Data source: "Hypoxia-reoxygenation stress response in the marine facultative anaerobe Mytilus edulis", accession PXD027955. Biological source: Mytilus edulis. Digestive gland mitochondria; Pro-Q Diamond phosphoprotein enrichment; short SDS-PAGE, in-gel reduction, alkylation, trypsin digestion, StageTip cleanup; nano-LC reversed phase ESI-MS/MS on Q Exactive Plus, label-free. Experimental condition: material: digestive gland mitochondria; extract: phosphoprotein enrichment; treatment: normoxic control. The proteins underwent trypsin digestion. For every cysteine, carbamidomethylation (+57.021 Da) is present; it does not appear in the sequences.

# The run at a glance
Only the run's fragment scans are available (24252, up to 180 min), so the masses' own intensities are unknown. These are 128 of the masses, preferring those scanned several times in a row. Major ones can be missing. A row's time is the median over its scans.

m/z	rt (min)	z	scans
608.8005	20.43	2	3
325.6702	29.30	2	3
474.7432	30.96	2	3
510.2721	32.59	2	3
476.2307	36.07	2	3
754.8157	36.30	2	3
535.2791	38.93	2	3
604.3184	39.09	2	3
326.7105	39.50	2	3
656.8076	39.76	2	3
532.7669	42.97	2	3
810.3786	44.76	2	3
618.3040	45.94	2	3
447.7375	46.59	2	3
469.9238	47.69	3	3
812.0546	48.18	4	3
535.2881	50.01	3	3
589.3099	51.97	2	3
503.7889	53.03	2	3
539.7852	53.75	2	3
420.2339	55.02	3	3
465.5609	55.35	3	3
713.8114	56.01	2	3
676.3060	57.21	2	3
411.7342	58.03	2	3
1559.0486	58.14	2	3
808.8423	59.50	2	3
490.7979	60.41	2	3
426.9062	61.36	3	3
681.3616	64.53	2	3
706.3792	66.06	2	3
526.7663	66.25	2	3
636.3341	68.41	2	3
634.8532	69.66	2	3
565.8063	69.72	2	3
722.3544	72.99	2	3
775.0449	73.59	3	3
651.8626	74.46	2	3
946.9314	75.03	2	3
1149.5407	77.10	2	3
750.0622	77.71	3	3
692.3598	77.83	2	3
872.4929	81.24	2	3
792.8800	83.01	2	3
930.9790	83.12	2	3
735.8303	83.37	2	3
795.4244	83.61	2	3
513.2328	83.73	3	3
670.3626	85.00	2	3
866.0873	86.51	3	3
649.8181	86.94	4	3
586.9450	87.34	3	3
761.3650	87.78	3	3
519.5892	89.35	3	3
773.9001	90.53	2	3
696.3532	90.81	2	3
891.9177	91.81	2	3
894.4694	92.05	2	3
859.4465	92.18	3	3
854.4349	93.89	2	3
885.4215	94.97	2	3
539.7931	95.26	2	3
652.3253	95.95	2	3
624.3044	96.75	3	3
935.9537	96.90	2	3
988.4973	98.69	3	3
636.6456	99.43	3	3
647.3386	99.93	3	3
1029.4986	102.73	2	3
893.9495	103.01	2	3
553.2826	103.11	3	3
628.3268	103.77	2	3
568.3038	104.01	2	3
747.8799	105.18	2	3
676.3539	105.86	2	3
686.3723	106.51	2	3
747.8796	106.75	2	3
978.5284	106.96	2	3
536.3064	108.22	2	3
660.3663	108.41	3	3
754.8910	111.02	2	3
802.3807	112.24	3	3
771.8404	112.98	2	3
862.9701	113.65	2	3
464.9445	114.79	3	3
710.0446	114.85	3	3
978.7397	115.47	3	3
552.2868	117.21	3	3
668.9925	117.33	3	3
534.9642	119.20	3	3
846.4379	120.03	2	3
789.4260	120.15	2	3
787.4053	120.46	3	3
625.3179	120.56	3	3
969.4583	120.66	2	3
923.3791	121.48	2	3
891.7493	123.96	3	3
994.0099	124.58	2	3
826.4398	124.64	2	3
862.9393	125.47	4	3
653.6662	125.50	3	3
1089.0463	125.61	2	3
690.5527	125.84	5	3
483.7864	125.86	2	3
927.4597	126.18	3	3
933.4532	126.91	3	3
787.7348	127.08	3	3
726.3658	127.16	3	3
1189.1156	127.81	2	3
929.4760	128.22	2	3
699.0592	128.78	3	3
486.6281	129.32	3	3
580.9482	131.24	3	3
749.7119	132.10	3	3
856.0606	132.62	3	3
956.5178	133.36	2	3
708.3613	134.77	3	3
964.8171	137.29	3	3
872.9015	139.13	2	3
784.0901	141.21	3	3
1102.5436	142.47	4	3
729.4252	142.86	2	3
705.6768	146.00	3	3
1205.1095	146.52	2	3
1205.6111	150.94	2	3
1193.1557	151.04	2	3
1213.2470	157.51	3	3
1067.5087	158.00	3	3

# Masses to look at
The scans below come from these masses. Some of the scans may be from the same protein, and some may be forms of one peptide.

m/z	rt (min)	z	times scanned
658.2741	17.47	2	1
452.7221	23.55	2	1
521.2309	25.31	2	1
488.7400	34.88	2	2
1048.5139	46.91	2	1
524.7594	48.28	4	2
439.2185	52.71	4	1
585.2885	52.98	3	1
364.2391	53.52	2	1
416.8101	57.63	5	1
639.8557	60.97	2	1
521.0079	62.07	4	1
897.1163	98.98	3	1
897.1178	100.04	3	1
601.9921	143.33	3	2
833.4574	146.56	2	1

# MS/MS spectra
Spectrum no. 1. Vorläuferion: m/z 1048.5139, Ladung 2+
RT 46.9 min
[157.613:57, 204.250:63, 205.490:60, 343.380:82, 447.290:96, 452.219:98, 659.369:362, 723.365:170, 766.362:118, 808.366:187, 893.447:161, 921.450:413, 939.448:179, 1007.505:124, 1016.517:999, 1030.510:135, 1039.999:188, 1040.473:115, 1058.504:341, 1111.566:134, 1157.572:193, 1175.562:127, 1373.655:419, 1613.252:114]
Marked peaks: y4 (452.219) | y7-CH4SO (659.369) | y7 (723.365) | b14++ (766.362) | b7 (808.366) | b8 (921.450) | y9 (939.448) | a9 (1030.510) | p-NH3++ (1039.999) | b9 (1058.504) | y11-CH4SO (1111.566) | b10 (1157.572) | y11 (1175.562) | b12 (1373.655)
Plausible peptides:
1) ADRDNHVLHVTDTGIGM(+15.99)TK [0.90]
Protein: HSP90B (MEDL_30204, A0A8S3S5L7)

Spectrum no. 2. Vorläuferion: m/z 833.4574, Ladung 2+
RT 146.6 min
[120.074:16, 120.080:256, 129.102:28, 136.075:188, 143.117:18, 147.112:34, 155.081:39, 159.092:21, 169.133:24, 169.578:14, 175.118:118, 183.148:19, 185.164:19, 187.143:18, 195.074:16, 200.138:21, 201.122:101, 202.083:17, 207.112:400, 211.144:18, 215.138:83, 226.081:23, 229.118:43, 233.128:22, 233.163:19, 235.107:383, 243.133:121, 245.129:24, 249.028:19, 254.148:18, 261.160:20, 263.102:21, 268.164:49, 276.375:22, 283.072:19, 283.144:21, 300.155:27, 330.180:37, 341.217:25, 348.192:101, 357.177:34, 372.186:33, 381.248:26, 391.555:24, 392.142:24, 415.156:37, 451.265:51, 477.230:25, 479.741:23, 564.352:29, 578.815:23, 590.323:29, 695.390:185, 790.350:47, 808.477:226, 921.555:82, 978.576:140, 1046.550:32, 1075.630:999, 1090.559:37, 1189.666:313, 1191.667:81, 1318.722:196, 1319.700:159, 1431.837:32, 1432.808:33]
Marked peaks: immonium F (120.080) | immonium Y (136.075) | PG internal (155.081) | y1 (175.118) | a2 (207.112) | LE-CO internal (215.138) | FL-CO internal (233.163) | b2 (235.107) | LE internal (243.133) | IM internal (245.129) | FL internal (261.160) | PGL internal (268.164) | b3-H2O (330.180) | b3 (348.192) | LEN internal (357.177) | PGLI internal (381.248) | y3 (451.265) | b4 (477.230) | y4 (564.352) | y5 (695.390) | y6 (808.477) | y7 (921.555) | y8 (978.576) | y9 (1075.630) | y10 (1189.666) | y11 (1318.722)
Plausible peptides:
1) SFLENPGLIMLYLR [0.99]
Protein: Dihydrolipoamide acetyltransferase component of pyruvate dehydrogenase complex (MEDL_43426, A0A8S3TA35)

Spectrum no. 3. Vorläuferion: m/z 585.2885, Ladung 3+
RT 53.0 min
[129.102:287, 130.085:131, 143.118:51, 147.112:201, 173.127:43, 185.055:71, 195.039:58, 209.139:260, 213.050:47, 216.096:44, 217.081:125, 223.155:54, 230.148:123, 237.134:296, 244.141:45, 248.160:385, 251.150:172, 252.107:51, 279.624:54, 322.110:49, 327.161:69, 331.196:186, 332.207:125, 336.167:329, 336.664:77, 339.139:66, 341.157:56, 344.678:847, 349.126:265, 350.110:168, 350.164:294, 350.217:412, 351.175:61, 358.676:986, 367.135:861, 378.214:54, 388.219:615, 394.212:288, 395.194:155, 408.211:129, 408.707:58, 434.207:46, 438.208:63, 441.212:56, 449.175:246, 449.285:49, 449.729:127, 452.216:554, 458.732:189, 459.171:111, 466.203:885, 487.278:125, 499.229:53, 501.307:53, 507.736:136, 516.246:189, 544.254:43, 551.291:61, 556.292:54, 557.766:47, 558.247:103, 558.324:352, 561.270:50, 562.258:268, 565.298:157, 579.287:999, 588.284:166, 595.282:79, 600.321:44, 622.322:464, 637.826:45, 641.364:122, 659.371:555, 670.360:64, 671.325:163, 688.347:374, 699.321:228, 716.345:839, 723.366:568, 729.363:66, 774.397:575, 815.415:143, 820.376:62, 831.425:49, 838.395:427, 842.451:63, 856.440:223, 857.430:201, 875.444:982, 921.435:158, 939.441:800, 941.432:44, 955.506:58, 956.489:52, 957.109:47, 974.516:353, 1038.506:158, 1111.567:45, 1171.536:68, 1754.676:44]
Against scan 1, the neutral mass is about 342.17 Da lighter. The peaks in common include that scan's y4, y7 and y9. Shifted by that mass, divided by the ion's charge: scan 1's b7 to 466.203 (b4 here), b8 to 579.287 (b5 here), b9 to 716.345 (b6 here), b10 to 815.415 (b7 here), b14++ to 595.282 (b11++ here).
Marked peaks: y1-H2O (129.102) | y1-NH3 (130.085) | y1 (147.112) | HV-CO internal (209.139) | b2-NH3 (213.050) | TD internal (217.081) | LH-CO internal (223.155) | y2-H2O (230.148) | HV internal (237.134) | y2 (248.160) | LH internal (251.150) | NH internal (252.107) | y3-CH4SO (331.196) | a3 (339.139) | b3-H2O (349.126) | b3-NH3 (350.110) | b6-NH3++ (350.164) | HVL internal (350.217) | NHV internal (351.175) | b6++ (358.676) | b3 (367.135) | y4-CH4SO (388.219) | y3 (395.194) | b7++ (408.211) | y4-H2O (434.207) | a4 (438.208) | b4-NH3 (449.175) | VLHV internal (449.285) | b8-H2O++ (449.729) | y4 (452.216) | b8++ (458.732) | b4 (466.203) | HVLH internal (487.278) | b9-NH3++ (507.736) | b9++ (516.246) | a5 (551.291) | y11-CH4SO++ (556.292) | b10-H2O++ (557.766) | y6-CH4SO (558.324) | b5-NH3 (562.258) | y5 (565.298) | b5 (579.287) | y11++ (588.284) | b11++ (595.282) | y6 (622.322) | y7-CH4SO (659.371) | b13-H2O++ (671.325) | a6 (688.347) | b6-NH3 (699.321) | b6 (716.345) | y7 (723.366) | y8-CH4SO (774.397) | b7 (815.415) | y8 (838.395) | y9-CH4SO (875.444) | y9-H2O (921.435) | y9 (939.441) | y10-CH4SO (974.516) | y10 (1038.506) | y11-CH4SO (1111.567) | b11-H2O (1171.536)
Plausible peptides:
1) DNHVLHVTDTGIGM(+15.99)TK [0.99]
Protein: HSP90B (MEDL_30204, A0A8S3S5L7)

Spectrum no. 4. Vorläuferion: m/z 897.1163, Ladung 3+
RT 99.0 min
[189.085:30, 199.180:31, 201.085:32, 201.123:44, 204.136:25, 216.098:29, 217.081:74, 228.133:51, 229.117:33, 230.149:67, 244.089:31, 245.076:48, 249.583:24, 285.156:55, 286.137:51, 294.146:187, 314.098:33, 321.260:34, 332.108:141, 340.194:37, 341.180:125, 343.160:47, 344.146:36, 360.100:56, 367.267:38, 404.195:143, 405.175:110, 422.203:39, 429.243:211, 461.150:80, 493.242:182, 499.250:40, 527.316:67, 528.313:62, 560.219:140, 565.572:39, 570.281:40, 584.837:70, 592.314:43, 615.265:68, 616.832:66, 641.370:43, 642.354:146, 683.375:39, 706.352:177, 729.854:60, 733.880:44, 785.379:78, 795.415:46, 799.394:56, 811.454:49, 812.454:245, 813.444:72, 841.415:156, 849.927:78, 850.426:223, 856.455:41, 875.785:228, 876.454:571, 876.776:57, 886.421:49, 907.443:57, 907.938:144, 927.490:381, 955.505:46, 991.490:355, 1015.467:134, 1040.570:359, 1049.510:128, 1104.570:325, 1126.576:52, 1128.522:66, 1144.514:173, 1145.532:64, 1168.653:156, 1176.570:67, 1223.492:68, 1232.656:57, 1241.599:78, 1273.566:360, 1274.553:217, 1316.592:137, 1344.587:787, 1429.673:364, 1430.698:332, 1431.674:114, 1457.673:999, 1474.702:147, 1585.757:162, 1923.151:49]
Marked peaks: a2 (189.085) | EA internal (201.085) | EV-CO internal (201.123) | b2 (217.081) | LN internal (228.133) | EV internal (229.117) | y2-CH4SO (230.149) | DE internal (245.076) | GLN internal (285.156) | LDG internal (286.137) | y2 (294.146) | b3-H2O (314.098) | b3 (332.108) | DEV internal (344.146) | DDE internal (360.100) | y3-H2O (404.195) | y3-NH3 (405.175) | y3 (422.203) | y4-CH4SO (429.243) | b4 (461.150) | y4 (493.242) | y5-CH4SO (528.313) | b5 (560.219) | y11-CH4SO++ (584.837) | y5 (592.314) | y11++ (616.832) | y6-CH4SO (642.354) | y6 (706.352) | y8-CH4SO (812.454) | b15-NH3++ (841.415) | b15++ (849.927) | p-CH4SO+++ (875.785) | y8 (876.454) | b8 (886.421) | b16++ (907.443) | y9-CH4SO (927.490) | y9 (991.490) | b9 (1015.467) | y10-CH4SO (1040.570) | b19++ (1049.510) | y10 (1104.570) | b10 (1144.514) | y11 (1232.656) | b11 (1273.566) | a12 (1316.592) | b12 (1344.587) | a13 (1429.673) | b13 (1457.673) | b14 (1585.757)
Plausible peptides:
1) TDDEVVAREEEAIKLDGLNVAQM(+15.99)K [0.99]
Protein: HSP90B (MEDL_30204, A0A8S3S5L7)

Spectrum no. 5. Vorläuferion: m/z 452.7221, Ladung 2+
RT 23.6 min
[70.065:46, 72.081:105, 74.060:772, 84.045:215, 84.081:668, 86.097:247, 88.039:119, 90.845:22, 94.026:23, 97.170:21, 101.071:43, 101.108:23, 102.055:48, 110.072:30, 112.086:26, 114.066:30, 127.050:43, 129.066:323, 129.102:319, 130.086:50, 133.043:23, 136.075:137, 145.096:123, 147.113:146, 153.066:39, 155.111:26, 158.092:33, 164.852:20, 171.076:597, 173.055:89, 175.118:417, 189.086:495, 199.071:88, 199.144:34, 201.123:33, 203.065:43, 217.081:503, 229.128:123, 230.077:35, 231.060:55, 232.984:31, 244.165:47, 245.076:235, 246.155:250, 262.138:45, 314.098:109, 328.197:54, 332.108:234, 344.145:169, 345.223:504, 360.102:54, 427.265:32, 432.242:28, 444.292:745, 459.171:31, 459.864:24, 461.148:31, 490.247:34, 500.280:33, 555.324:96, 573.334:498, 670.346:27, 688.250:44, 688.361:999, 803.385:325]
Against scan 4, the neutral mass is about 1784.90 Da lighter. Recurring here: scan 4's b2, b3 and b4.
Marked peaks: immonium V (72.081) | a1 (74.060) | immonium E-H2O (84.045) | immonium D (88.039) | immonium E (102.055) | immonium R-NH3 (112.086) | y1-NH3 (158.092) | y1 (175.118) | a2 (189.086) | b2-H2O (199.071) | VV internal (199.144) | DD-CO internal (203.065) | b2 (217.081) | y2-NH3 (229.128) | DD internal (231.060) | DE internal (245.076) | y2 (246.155) | b3-H2O (314.098) | y3-NH3 (328.197) | b3 (332.108) | DEV internal (344.145) | y3 (345.223) | DDE internal (360.102) | y4-NH3 (427.265) | y4 (444.292) | DDEV internal (459.171) | b4 (461.148) | y5-H2O (555.324) | y5 (573.334) | y6-H2O (670.346) | y6 (688.361) | y7 (803.385)
Plausible peptides:
1) TDDEVVAR [0.99]
Protein: HSP90B (MEDL_30204, A0A8S3S5L7)

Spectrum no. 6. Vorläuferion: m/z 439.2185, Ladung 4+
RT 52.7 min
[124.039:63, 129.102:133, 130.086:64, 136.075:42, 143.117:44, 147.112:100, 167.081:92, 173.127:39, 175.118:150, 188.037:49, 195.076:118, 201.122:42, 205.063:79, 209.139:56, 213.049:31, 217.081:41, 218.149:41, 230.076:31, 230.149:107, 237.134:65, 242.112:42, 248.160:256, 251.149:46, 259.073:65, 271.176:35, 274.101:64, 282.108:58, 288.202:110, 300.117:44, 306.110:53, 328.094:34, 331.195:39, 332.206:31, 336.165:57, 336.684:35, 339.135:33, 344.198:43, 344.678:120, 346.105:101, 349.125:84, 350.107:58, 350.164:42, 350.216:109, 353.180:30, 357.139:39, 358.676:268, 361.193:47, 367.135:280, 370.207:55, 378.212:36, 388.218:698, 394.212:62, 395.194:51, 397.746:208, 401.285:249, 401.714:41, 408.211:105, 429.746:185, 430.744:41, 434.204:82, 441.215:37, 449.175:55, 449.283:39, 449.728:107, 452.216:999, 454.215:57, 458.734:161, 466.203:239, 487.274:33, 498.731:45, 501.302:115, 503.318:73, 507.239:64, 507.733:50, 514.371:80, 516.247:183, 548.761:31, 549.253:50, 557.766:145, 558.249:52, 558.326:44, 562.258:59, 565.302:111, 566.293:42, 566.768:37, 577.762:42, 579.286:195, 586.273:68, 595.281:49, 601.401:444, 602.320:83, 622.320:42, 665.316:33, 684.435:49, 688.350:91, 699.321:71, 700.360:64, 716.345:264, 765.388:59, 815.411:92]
The same neutral mass as scan 3, in a different charge state and at about the same time. The peaks in common include that scan's b9++, b11++, y1, y2, y3, y4, y5 and y6.
Marked peaks: y1-H2O (129.102) | y1-NH3 (130.086) | y1 (147.112) | VT-CO internal (173.127) | VT internal (201.122) | GM(+15.99) internal (205.063) | HV-CO internal (209.139) | b2-NH3 (213.049) | TD internal (217.081) | b2 (230.076) | y2-H2O (230.149) | HV internal (237.134) | y2 (248.160) | LH internal (251.149) | DTG internal (274.101) | GM(+15.99)T internal (306.110) | y3-CH4SO (331.195) | b3-H2O (349.125) | b3-NH3 (350.107) | b6-NH3++ (350.164) | HVL internal (350.216) | y7-H2O++ (353.180) | b6++ (358.676) | b3 (367.135) | y4-CH4SO (388.218) | y3 (395.194) | b7++ (408.211) | y4-H2O (434.204) | b4-NH3 (449.175) | VLHV internal (449.283) | b8-H2O++ (449.728) | y4 (452.216) | b8++ (458.734) | b4 (466.203) | HVLH internal (487.274) | y5-CH4SO (501.302) | b9-H2O++ (507.239) | b9-NH3++ (507.733) | b9++ (516.247) | b10-H2O++ (557.766) | y6-CH4SO (558.326) | b5-NH3 (562.258) | y5 (565.302) | b10++ (566.768) | b5 (579.286) | b11-H2O++ (586.273) | b11++ (595.281) | y6 (622.320) | a6 (688.350) | b6-NH3 (699.321) | b6 (716.345) | b7 (815.411)
Plausible peptides:
1) DNHVLHVTDTGIGM(+15.99)TK [0.99]
Protein: HSP90B (MEDL_30204, A0A8S3S5L7)

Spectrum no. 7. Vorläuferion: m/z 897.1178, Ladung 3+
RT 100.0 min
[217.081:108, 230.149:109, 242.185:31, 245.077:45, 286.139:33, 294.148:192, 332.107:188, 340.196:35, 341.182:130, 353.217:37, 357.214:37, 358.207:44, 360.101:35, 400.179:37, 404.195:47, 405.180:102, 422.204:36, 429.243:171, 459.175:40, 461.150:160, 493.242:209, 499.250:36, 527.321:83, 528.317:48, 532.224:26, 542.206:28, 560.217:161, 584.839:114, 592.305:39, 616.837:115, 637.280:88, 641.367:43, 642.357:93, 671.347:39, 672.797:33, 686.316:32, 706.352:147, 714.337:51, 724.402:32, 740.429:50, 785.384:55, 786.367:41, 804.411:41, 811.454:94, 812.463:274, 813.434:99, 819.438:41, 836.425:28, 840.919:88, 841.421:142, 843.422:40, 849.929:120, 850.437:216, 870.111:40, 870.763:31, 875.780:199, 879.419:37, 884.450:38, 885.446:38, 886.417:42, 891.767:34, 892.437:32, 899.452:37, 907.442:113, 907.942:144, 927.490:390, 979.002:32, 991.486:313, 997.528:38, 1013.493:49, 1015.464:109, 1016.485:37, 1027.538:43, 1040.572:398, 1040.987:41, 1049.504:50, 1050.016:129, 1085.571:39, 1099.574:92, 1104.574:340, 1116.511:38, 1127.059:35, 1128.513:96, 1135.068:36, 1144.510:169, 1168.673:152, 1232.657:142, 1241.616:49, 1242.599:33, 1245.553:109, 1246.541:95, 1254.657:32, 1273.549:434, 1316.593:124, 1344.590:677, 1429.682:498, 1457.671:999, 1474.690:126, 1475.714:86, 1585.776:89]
Same precursor as scan 4. Shared peaks include scan 4's y3, y4, y5, y6, y9, y10, y11 and y11++.
Marked peaks: b2 (217.081) | y2-CH4SO (230.149) | IK internal (242.185) | DE internal (245.077) | LDG internal (286.139) | y2 (294.148) | b3 (332.107) | KLD internal (357.214) | y3-CH4SO (358.207) | DDE internal (360.101) | DGLN internal (400.179) | y3-H2O (404.195) | y3-NH3 (405.180) | y3 (422.204) | y4-CH4SO (429.243) | b4 (461.150) | y4 (493.242) | a5 (532.224) | b5-H2O (542.206) | b5 (560.217) | y11-CH4SO++ (584.839) | y5 (592.305) | y11++ (616.837) | b11++ (637.280) | y6-CH4SO (642.357) | b12++ (672.797) | y6 (706.352) | y8-CH4SO (812.463) | y7 (819.438) | b15-H2O++ (840.919) | b15-NH3++ (841.421) | b15++ (849.929) | b15++ isotope (850.437) | p-CH4SO+++ (875.780) | b8 (886.417) | b16++ (907.442) | b16++ isotope (907.942) | y9-CH4SO (927.490) | y9 (991.486) | b9 (1015.464) | y10-CH4SO (1040.572) | b19++ (1049.504) | y10 (1104.574) | a10 (1116.511) | b10 (1144.510) | y11 (1232.657) | a11 (1245.553) | b11 (1273.549) | a12 (1316.593) | b12 (1344.590) | a13 (1429.682) | b13 (1457.671) | b14 (1585.776)
Plausible peptides:
1) TDDEVVAREEEAIKLDGLNVAQM(+15.99)K [0.99]
Protein: HSP90B (MEDL_30204, A0A8S3S5L7)

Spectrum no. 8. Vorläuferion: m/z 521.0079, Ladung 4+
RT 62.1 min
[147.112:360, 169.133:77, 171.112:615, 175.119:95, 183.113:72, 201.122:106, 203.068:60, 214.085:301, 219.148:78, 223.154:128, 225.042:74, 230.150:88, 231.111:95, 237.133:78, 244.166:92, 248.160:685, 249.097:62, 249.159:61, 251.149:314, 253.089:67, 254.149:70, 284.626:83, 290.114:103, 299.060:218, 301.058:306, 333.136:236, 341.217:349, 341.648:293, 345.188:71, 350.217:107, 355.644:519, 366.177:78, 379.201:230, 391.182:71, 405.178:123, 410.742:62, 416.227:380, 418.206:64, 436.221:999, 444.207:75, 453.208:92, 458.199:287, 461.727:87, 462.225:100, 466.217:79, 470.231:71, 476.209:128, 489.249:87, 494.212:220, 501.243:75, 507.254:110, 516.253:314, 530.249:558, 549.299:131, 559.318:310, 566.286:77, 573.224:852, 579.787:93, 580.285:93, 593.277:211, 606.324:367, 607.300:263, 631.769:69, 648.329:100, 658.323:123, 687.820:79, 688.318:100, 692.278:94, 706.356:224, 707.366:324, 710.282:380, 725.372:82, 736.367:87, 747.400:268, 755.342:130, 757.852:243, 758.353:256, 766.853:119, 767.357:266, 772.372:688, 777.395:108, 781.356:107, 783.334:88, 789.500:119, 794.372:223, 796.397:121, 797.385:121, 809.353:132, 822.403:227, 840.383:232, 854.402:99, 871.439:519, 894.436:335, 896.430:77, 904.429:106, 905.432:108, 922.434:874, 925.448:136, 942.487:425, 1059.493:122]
Marked peaks: y1 (147.112) | GI internal (171.112) | VT-H2O internal (183.113) | VT internal (201.122) | LH-CO internal (223.154) | y2-H2O (230.150) | HV internal (237.133) | y2 (248.160) | LH internal (251.149) | N(+0.98)H internal (253.089) | GMT internal (290.114) | y7-H2O++ (345.188) | HVL internal (350.217) | b6++ (355.644) | y3 (379.201) | b7++ (405.178) | y4-H2O (418.206) | y4 (436.221) | b8-NH3++ (453.208) | b4 (458.199) | b8++ (461.727) | y9++ (462.225) | b9++ (530.249) | y5 (549.299) | b5 (573.224) | b10++ (579.787) | y11++ (580.285) | y6 (606.324) | b12++ (687.820) | b12++ isotope (688.318) | b6-H2O (692.278) | y7 (707.366) | b6 (710.282) | b14-H2O++ (757.852) | b14-H2O++ isotope (758.353) | b14++ (766.853) | a7 (781.356) | b7 (809.353) | y8 (822.403) | a8 (894.436) | b8-H2O (904.429) | y9-H2O (905.432) | b8 (922.434) | b9 (1059.493)
Plausible peptides:
1) ADRDN(+0.98)HVLHVTDTGIGMTK [0.98]
Protein: HSP90B (MEDL_30204, A0A8S3S5L7)

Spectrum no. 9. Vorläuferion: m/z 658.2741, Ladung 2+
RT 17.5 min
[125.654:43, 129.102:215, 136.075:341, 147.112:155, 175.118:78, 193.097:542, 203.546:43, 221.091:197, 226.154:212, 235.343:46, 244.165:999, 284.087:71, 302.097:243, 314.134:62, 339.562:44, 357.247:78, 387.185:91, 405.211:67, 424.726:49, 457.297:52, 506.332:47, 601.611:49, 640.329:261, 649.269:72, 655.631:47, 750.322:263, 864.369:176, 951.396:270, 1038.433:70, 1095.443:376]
Marked peaks: immonium Y (136.075) | y1 (175.118) | a2 (193.097) | b2 (221.091) | y3 (405.211) | p-H2O++ (649.269) | y6 (750.322) | y7 (864.369) | y8 (951.396) | y9 (1038.433) | y10 (1095.443)
Plausible peptides:
1) GYGSSNSEETER [0.99]
Protein: Uncharacterized protein (MEDL_25270, A0A8S3RRP7)

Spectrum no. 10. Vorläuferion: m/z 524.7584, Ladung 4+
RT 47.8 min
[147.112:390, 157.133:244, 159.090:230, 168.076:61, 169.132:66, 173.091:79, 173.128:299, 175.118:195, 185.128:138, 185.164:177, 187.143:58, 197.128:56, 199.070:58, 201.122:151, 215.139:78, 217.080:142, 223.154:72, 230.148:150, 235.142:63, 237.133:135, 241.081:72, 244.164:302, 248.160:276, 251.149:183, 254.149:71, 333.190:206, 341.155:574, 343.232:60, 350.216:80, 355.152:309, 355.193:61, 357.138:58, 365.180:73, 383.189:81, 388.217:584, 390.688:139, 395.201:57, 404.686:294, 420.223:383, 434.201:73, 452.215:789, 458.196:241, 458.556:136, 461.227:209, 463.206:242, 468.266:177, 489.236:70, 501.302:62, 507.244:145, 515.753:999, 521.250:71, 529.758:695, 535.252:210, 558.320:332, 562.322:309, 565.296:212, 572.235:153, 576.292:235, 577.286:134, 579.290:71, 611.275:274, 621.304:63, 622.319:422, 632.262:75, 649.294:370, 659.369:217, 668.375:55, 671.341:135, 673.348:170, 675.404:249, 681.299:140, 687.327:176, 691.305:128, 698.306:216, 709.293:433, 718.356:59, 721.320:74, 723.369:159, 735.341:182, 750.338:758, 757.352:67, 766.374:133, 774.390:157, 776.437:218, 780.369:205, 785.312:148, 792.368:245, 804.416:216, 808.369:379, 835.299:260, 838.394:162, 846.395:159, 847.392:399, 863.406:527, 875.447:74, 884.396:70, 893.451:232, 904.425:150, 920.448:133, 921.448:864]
Same neutral mass as scan 1, at another charge. Shared peaks include scan 1's b7, b8, y4 and y7.
Marked peaks: y1 (147.112) | y2-H2O (230.148) | y2 (248.160) | HVL internal (350.216) | b6++ (355.152) | y4-CH4SO (388.217) | b7++ (404.686) | y4-H2O (434.201) | y4 (452.215) | b4 (458.196) | b12+++ (458.556) | b8++ (461.227) | y5-CH4SO (501.302) | b9-NH3++ (521.250) | b9++ (529.758) | y6-CH4SO (558.320) | y5 (565.296) | b5 (572.235) | b10++ (579.290) | b11-NH3++ (621.304) | y6 (622.319) | y7-CH4SO (659.369) | a6 (681.299) | b12++ (687.327) | b6 (709.293) | y7 (723.369) | b14-H2O++ (757.352) | y8-CH4SO (774.390) | a7 (780.369) | b7 (808.369) | y8 (838.394) | y9-CH4SO (875.447) | a8 (893.451) | b8-NH3 (904.425) | b8 (921.448)
Plausible peptides:
1) ADRDNHVLHVTDTGIGM(+15.99)TK [0.99]
Protein: HSP90B (MEDL_30204, A0A8S3S5L7)

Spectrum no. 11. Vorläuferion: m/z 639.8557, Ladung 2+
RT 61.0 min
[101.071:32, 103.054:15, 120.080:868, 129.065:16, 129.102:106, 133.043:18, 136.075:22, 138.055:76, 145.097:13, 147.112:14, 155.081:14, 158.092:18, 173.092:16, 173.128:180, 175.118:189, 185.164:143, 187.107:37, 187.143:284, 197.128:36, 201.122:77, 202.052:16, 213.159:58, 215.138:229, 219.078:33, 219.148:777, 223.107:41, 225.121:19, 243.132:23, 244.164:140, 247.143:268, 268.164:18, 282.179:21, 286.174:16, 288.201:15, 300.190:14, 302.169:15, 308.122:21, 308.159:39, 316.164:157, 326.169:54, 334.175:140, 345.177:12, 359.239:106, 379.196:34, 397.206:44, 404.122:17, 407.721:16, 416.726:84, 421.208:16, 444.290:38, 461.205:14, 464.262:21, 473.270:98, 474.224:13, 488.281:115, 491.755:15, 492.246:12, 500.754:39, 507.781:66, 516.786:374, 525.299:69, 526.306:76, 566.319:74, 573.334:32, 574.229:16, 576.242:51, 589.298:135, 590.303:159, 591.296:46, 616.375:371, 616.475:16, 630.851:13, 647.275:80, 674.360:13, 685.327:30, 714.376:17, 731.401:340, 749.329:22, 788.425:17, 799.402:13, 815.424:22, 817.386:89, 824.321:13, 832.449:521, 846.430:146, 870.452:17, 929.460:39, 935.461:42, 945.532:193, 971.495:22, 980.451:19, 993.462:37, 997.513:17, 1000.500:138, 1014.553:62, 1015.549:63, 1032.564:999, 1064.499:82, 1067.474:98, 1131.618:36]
Marked peaks: immonium F (120.080) | y1-NH3 (158.092) | SL-CO internal (173.128) | y1 (175.118) | VS internal (187.107) | LT-CO internal (187.143) | LT-H2O internal (197.128) | SL internal (201.122) | LT internal (215.138) | a2 (219.148) | b2 (247.143) | VSL-H2O internal (282.179) | y2 (288.201) | VSL internal (300.190) | SLT internal (302.169) | b3-H2O (316.164) | b3 (334.175) | TDK internal (345.177) | y3 (359.239) | y7-H2O++ (407.721) | y7++ (416.726) | y8-H2O++ (464.262) | y8++ (473.270) | y4 (488.281) | y9-H2O++ (507.781) | y9++ (516.786) | y10++ (566.319) | y5 (616.375) | p-H2O++ (630.851) | y6-NH3 (714.376) | y6 (731.401) | y7-NH3 (815.424) | y7 (832.449) | y8 (945.532) | y9-H2O (1014.553) | y9-H2O isotope (1015.549) | y9 (1032.564)
Plausible peptides:
1) FVSLTDKEALR [0.99]
Protein: HSP90B (MEDL_30204, A0A8S3S5L7)

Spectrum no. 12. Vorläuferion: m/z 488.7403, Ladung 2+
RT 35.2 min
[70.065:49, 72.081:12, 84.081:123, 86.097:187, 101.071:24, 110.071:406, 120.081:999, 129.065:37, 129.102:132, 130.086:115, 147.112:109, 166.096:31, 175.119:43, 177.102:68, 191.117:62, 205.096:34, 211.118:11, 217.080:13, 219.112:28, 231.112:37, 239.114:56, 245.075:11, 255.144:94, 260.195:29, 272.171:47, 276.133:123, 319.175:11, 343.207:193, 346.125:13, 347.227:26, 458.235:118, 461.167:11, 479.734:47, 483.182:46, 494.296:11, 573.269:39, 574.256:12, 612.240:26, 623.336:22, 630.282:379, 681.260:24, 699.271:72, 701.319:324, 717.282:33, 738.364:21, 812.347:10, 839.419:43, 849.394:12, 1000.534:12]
Marked peaks: immonium K-NH3 (84.081) | immonium L/I (86.097) | immonium H (110.071) | immonium F (120.081) | y1-H2O (129.102) | y1-NH3 (130.086) | y1 (147.112) | a2 (211.118) | TD internal (217.080) | b2 (239.114) | DE internal (245.075) | y2 (260.195) | TDE internal (346.125) | y3 (347.227) | p-H2O++ (479.734) | b4 (483.182) | y4 (494.296) | b5-H2O (612.240) | y5 (623.336) | b6-H2O (699.271) | b6 (717.282) | y6 (738.364) | b7-H2O (812.347) | y7 (839.419)
Plausible peptides:
1) HTDEFSIK [0.99]
Protein: HSP90B (MEDL_30204, A0A8S3S5L7)

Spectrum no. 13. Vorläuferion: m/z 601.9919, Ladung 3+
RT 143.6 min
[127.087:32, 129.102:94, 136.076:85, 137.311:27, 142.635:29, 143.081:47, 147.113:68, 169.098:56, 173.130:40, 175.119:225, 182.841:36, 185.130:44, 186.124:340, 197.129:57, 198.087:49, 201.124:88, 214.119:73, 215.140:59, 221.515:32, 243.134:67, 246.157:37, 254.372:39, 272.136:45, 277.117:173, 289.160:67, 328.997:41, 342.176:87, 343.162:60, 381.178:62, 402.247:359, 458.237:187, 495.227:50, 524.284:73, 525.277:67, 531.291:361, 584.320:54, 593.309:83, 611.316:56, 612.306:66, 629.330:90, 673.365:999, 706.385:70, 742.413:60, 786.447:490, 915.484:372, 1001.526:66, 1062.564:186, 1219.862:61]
Marked peaks: AA internal (143.081) | SL-CO internal (173.130) | y1 (175.119) | LA internal (185.130) | a2 (186.124) | SL internal (201.124) | b2 (214.119) | EL-CO internal (215.140) | EL internal (243.134) | y2-NH3 (272.136) | FE internal (277.117) | y2 (289.160) | b3 (342.176) | y3 (402.247) | b5-H2O (524.284) | b5-NH3 (525.277) | y4 (531.291) | y5-H2O (584.320) | b6-H2O (611.316) | b6-NH3 (612.306) | b6 (629.330) | y6 (673.365) | b7 (742.413) | y7 (786.447) | y8 (915.484) | y9 (1062.564)
Plausible peptides:
1) NVQSLSIFELAAELNR [0.99]
Protein: Dihydrolipoamide acetyltransferase component of pyruvate dehydrogenase complex (MEDL_43426, A0A8S3TA35)

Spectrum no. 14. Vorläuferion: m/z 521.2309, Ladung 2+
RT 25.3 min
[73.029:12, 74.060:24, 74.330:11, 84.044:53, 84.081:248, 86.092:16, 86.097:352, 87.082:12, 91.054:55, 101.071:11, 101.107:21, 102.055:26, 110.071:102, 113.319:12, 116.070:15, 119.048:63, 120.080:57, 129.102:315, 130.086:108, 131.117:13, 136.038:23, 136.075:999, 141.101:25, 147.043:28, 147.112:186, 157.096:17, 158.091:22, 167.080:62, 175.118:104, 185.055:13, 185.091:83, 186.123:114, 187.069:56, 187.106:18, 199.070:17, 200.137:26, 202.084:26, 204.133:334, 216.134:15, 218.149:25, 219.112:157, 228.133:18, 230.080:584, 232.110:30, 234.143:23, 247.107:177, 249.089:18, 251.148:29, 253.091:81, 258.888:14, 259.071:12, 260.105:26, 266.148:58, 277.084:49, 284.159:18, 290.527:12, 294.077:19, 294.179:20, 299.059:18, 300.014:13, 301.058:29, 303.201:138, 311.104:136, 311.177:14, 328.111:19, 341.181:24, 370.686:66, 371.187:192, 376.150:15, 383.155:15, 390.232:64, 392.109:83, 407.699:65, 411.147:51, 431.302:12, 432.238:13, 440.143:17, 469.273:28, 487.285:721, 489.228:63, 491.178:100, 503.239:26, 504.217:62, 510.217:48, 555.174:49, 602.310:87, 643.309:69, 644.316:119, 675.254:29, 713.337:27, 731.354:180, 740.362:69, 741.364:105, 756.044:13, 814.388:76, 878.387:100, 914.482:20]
Marked peaks: immonium E-H2O (84.044) | immonium K-NH3 (84.081) | immonium K (101.107) | immonium E (102.055) | y1-H2O (129.102) | y1-NH3 (130.086) | immonium Y (136.075) | y1 (147.112) | y2-H2O (186.123) | y2-NH3 (187.106) | y2 (204.133) | b2-CH4SO (247.107) | PSV-H2O internal (266.148) | PSV internal (284.159) | y3 (303.201) | b2 (311.104) | PSVG internal (341.181) | b3-CH4SO (376.150) | y4 (390.232) | M(+15.99)ED internal (392.109) | b3 (440.143) | y5-H2O (469.273) | y5 (487.285) | p-CH4SO++ (489.228) | b4-CH4SO (491.178) | b4 (555.174) | y6 (602.310) | b6-CH4SO (675.254) | y7-H2O (713.337) | y7 (731.354) | y8-CH4SO (814.388) | y8 (878.387)
Plausible peptides:
1) YM(+15.99)EDPSVGK [0.99]
Protein: Dihydrolipoamide acetyltransferase component of pyruvate dehydrogenase complex (MEDL_43426, A0A8S3TA35)

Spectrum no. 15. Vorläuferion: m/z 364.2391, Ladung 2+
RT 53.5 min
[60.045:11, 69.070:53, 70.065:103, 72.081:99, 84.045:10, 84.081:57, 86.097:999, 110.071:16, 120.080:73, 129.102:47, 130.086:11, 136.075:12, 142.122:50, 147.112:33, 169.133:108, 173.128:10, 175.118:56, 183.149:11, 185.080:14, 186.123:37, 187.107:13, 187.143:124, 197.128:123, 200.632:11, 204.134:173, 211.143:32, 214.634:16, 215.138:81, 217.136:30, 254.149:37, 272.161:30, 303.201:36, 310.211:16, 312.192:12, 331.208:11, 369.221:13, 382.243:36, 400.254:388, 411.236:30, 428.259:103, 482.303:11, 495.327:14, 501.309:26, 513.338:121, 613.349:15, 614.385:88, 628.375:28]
Marked peaks: immonium P (70.065) | immonium V (72.081) | immonium K-NH3 (84.081) | immonium L/I (86.097) | y1-H2O (129.102) | y1-NH3 (130.086) | y1 (147.112) | LP-CO internal (183.149) | y2-H2O (186.123) | y2-NH3 (187.107) | a2 (187.143) | b2-H2O (197.128) | y4++ (200.632) | y2 (204.134) | LP internal (211.143) | b2 (215.138) | PVG internal (254.149) | y3 (303.201) | b3-H2O (310.211) | TLP internal (312.192) | y4-H2O (382.243) | y4 (400.254) | y5 (513.338) | y6 (614.385)
Plausible peptides:
1) ITLPVGK [0.99]
Protein: Dihydrolipoamide acetyltransferase component of pyruvate dehydrogenase complex (MEDL_43426, A0A8S3TA35)

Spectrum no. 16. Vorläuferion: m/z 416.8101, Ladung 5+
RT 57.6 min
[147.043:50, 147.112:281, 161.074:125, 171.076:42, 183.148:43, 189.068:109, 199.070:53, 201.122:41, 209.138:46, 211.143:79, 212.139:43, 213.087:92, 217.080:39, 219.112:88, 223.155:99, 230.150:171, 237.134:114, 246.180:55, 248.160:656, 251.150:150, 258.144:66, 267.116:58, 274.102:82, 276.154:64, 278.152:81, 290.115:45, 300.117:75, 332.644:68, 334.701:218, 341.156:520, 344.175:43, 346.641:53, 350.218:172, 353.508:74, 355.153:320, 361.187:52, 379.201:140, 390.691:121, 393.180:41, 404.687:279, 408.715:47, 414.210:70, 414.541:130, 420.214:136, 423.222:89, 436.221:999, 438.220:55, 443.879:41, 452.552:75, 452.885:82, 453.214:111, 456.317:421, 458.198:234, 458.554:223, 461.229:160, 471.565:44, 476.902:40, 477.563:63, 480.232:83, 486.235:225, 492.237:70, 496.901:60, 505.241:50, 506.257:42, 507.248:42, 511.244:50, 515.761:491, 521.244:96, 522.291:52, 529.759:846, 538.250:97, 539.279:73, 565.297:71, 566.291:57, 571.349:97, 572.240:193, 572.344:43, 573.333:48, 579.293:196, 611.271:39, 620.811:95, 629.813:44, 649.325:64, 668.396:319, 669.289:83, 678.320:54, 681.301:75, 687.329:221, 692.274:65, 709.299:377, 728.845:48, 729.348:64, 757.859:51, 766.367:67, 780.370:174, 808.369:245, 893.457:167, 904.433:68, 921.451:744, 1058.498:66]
Compared with scan 8, the neutral mass is about 0.99 Da lighter. The peaks in common include scan 8's b4, y1, y2, y3 and y4. Shifted by that mass, divided by the ion's charge: that scan's b5 to 572.240, b6 to 709.299, b6++ to 355.153, b7 to 808.369, b7++ to 404.687.
Marked peaks: y1 (147.112) | GM-CO internal (161.074) | GM internal (189.068) | TD-H2O internal (199.070) | VT internal (201.122) | HV-CO internal (209.138) | TD internal (217.080) | LH-CO internal (223.155) | y2-H2O (230.150) | HV internal (237.134) | y2 (248.160) | LH internal (251.150) | DTG internal (274.102) | GMT internal (290.115) | b6-NH3++ (346.641) | HVL internal (350.218) | b9+++ (353.508) | b6++ (355.153) | y3-H2O (361.187) | y3 (379.201) | b7++ (404.687) | b11+++ (420.214) | y4 (436.221) | b4 (458.198) | b12+++ (458.554) | b8++ (461.229) | b13+++ (492.237) | b14+++ (511.244) | b9-NH3++ (521.244) | b9++ (529.759) | b5 (572.240) | b10++ (579.293) | b11-H2O++ (620.811) | b11++ (629.813) | b12-H2O++ (678.320) | a6 (681.301) | b12++ (687.329) | b6-NH3 (692.274) | b6 (709.299) | b13-H2O++ (728.845) | b13-H2O++ isotope (729.348) | b14++ (766.367) | a7 (780.370) | b7 (808.369) | a8 (893.457) | b8-NH3 (904.433) | b8 (921.451)
Plausible peptides:
1) ADRDNHVLHVTDTGIGMTK [0.99]
Protein: HSP90B (MEDL_30204, A0A8S3S5L7)

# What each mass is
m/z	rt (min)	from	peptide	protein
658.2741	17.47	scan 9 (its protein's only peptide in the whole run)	GYGSSNSEETER	Uncharacterized protein (A0A8S3RRP7) (rests on one peptide)
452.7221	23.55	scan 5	TDDEVVAR	HSP90B (A0A8S3S5L7)
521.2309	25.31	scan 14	YM(+15.99)EDPSVGK	Dihydrolipoamide acetyltransferase component of pyruvate dehydrogenase complex (A0A8S3TA35)
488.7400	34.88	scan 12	HTDEFSIK	HSP90B (A0A8S3S5L7)
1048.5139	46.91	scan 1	ADRDNHVLHVTDTGIGM(+15.99)TK	HSP90B (A0A8S3S5L7)
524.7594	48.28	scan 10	ADRDNHVLHVTDTGIGM(+15.99)TK	HSP90B (A0A8S3S5L7)
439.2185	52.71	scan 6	DNHVLHVTDTGIGM(+15.99)TK	HSP90B (A0A8S3S5L7)
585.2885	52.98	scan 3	DNHVLHVTDTGIGM(+15.99)TK	HSP90B (A0A8S3S5L7)
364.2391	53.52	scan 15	ITLPVGK	Dihydrolipoamide acetyltransferase component of pyruvate dehydrogenase complex (A0A8S3TA35)
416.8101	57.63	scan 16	ADRDNHVLHVTDTGIGMTK	HSP90B (A0A8S3S5L7)
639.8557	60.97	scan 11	FVSLTDKEALR	HSP90B (A0A8S3S5L7)
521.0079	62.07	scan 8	ADRDN(+0.98)HVLHVTDTGIGMTK	HSP90B (A0A8S3S5L7)
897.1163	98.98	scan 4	TDDEVVAREEEAIKLDGLNVAQM(+15.99)K	HSP90B (A0A8S3S5L7)
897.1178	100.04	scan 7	TDDEVVAREEEAIKLDGLNVAQM(+15.99)K	HSP90B (A0A8S3S5L7)
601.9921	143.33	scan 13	NVQSLSIFELAAELNR	Dihydrolipoamide acetyltransferase component of pyruvate dehydrogenase complex (A0A8S3TA35)
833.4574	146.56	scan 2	SFLENPGLIMLYLR	Dihydrolipoamide acetyltransferase component of pyruvate dehydrogenase complex (A0A8S3TA35)

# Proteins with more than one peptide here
- Scans 1, 3, 4, 5, 6, 7, 8, 10, 11, 12 and 16: 6 peptides of HSP90B (MEDL_30204, A0A8S3S5L7). These scans cover residues 46-69, 119-137 and 140-158 of its 312 residues.
- Scans 2, 13, 14 and 15: 4 peptides of Dihydrolipoamide acetyltransferase component of pyruvate dehydrogenase complex (MEDL_43426, A0A8S3TA35). These scans cover residues 213-221, 255-261, 372-387 and 480-493 of its 493 residues.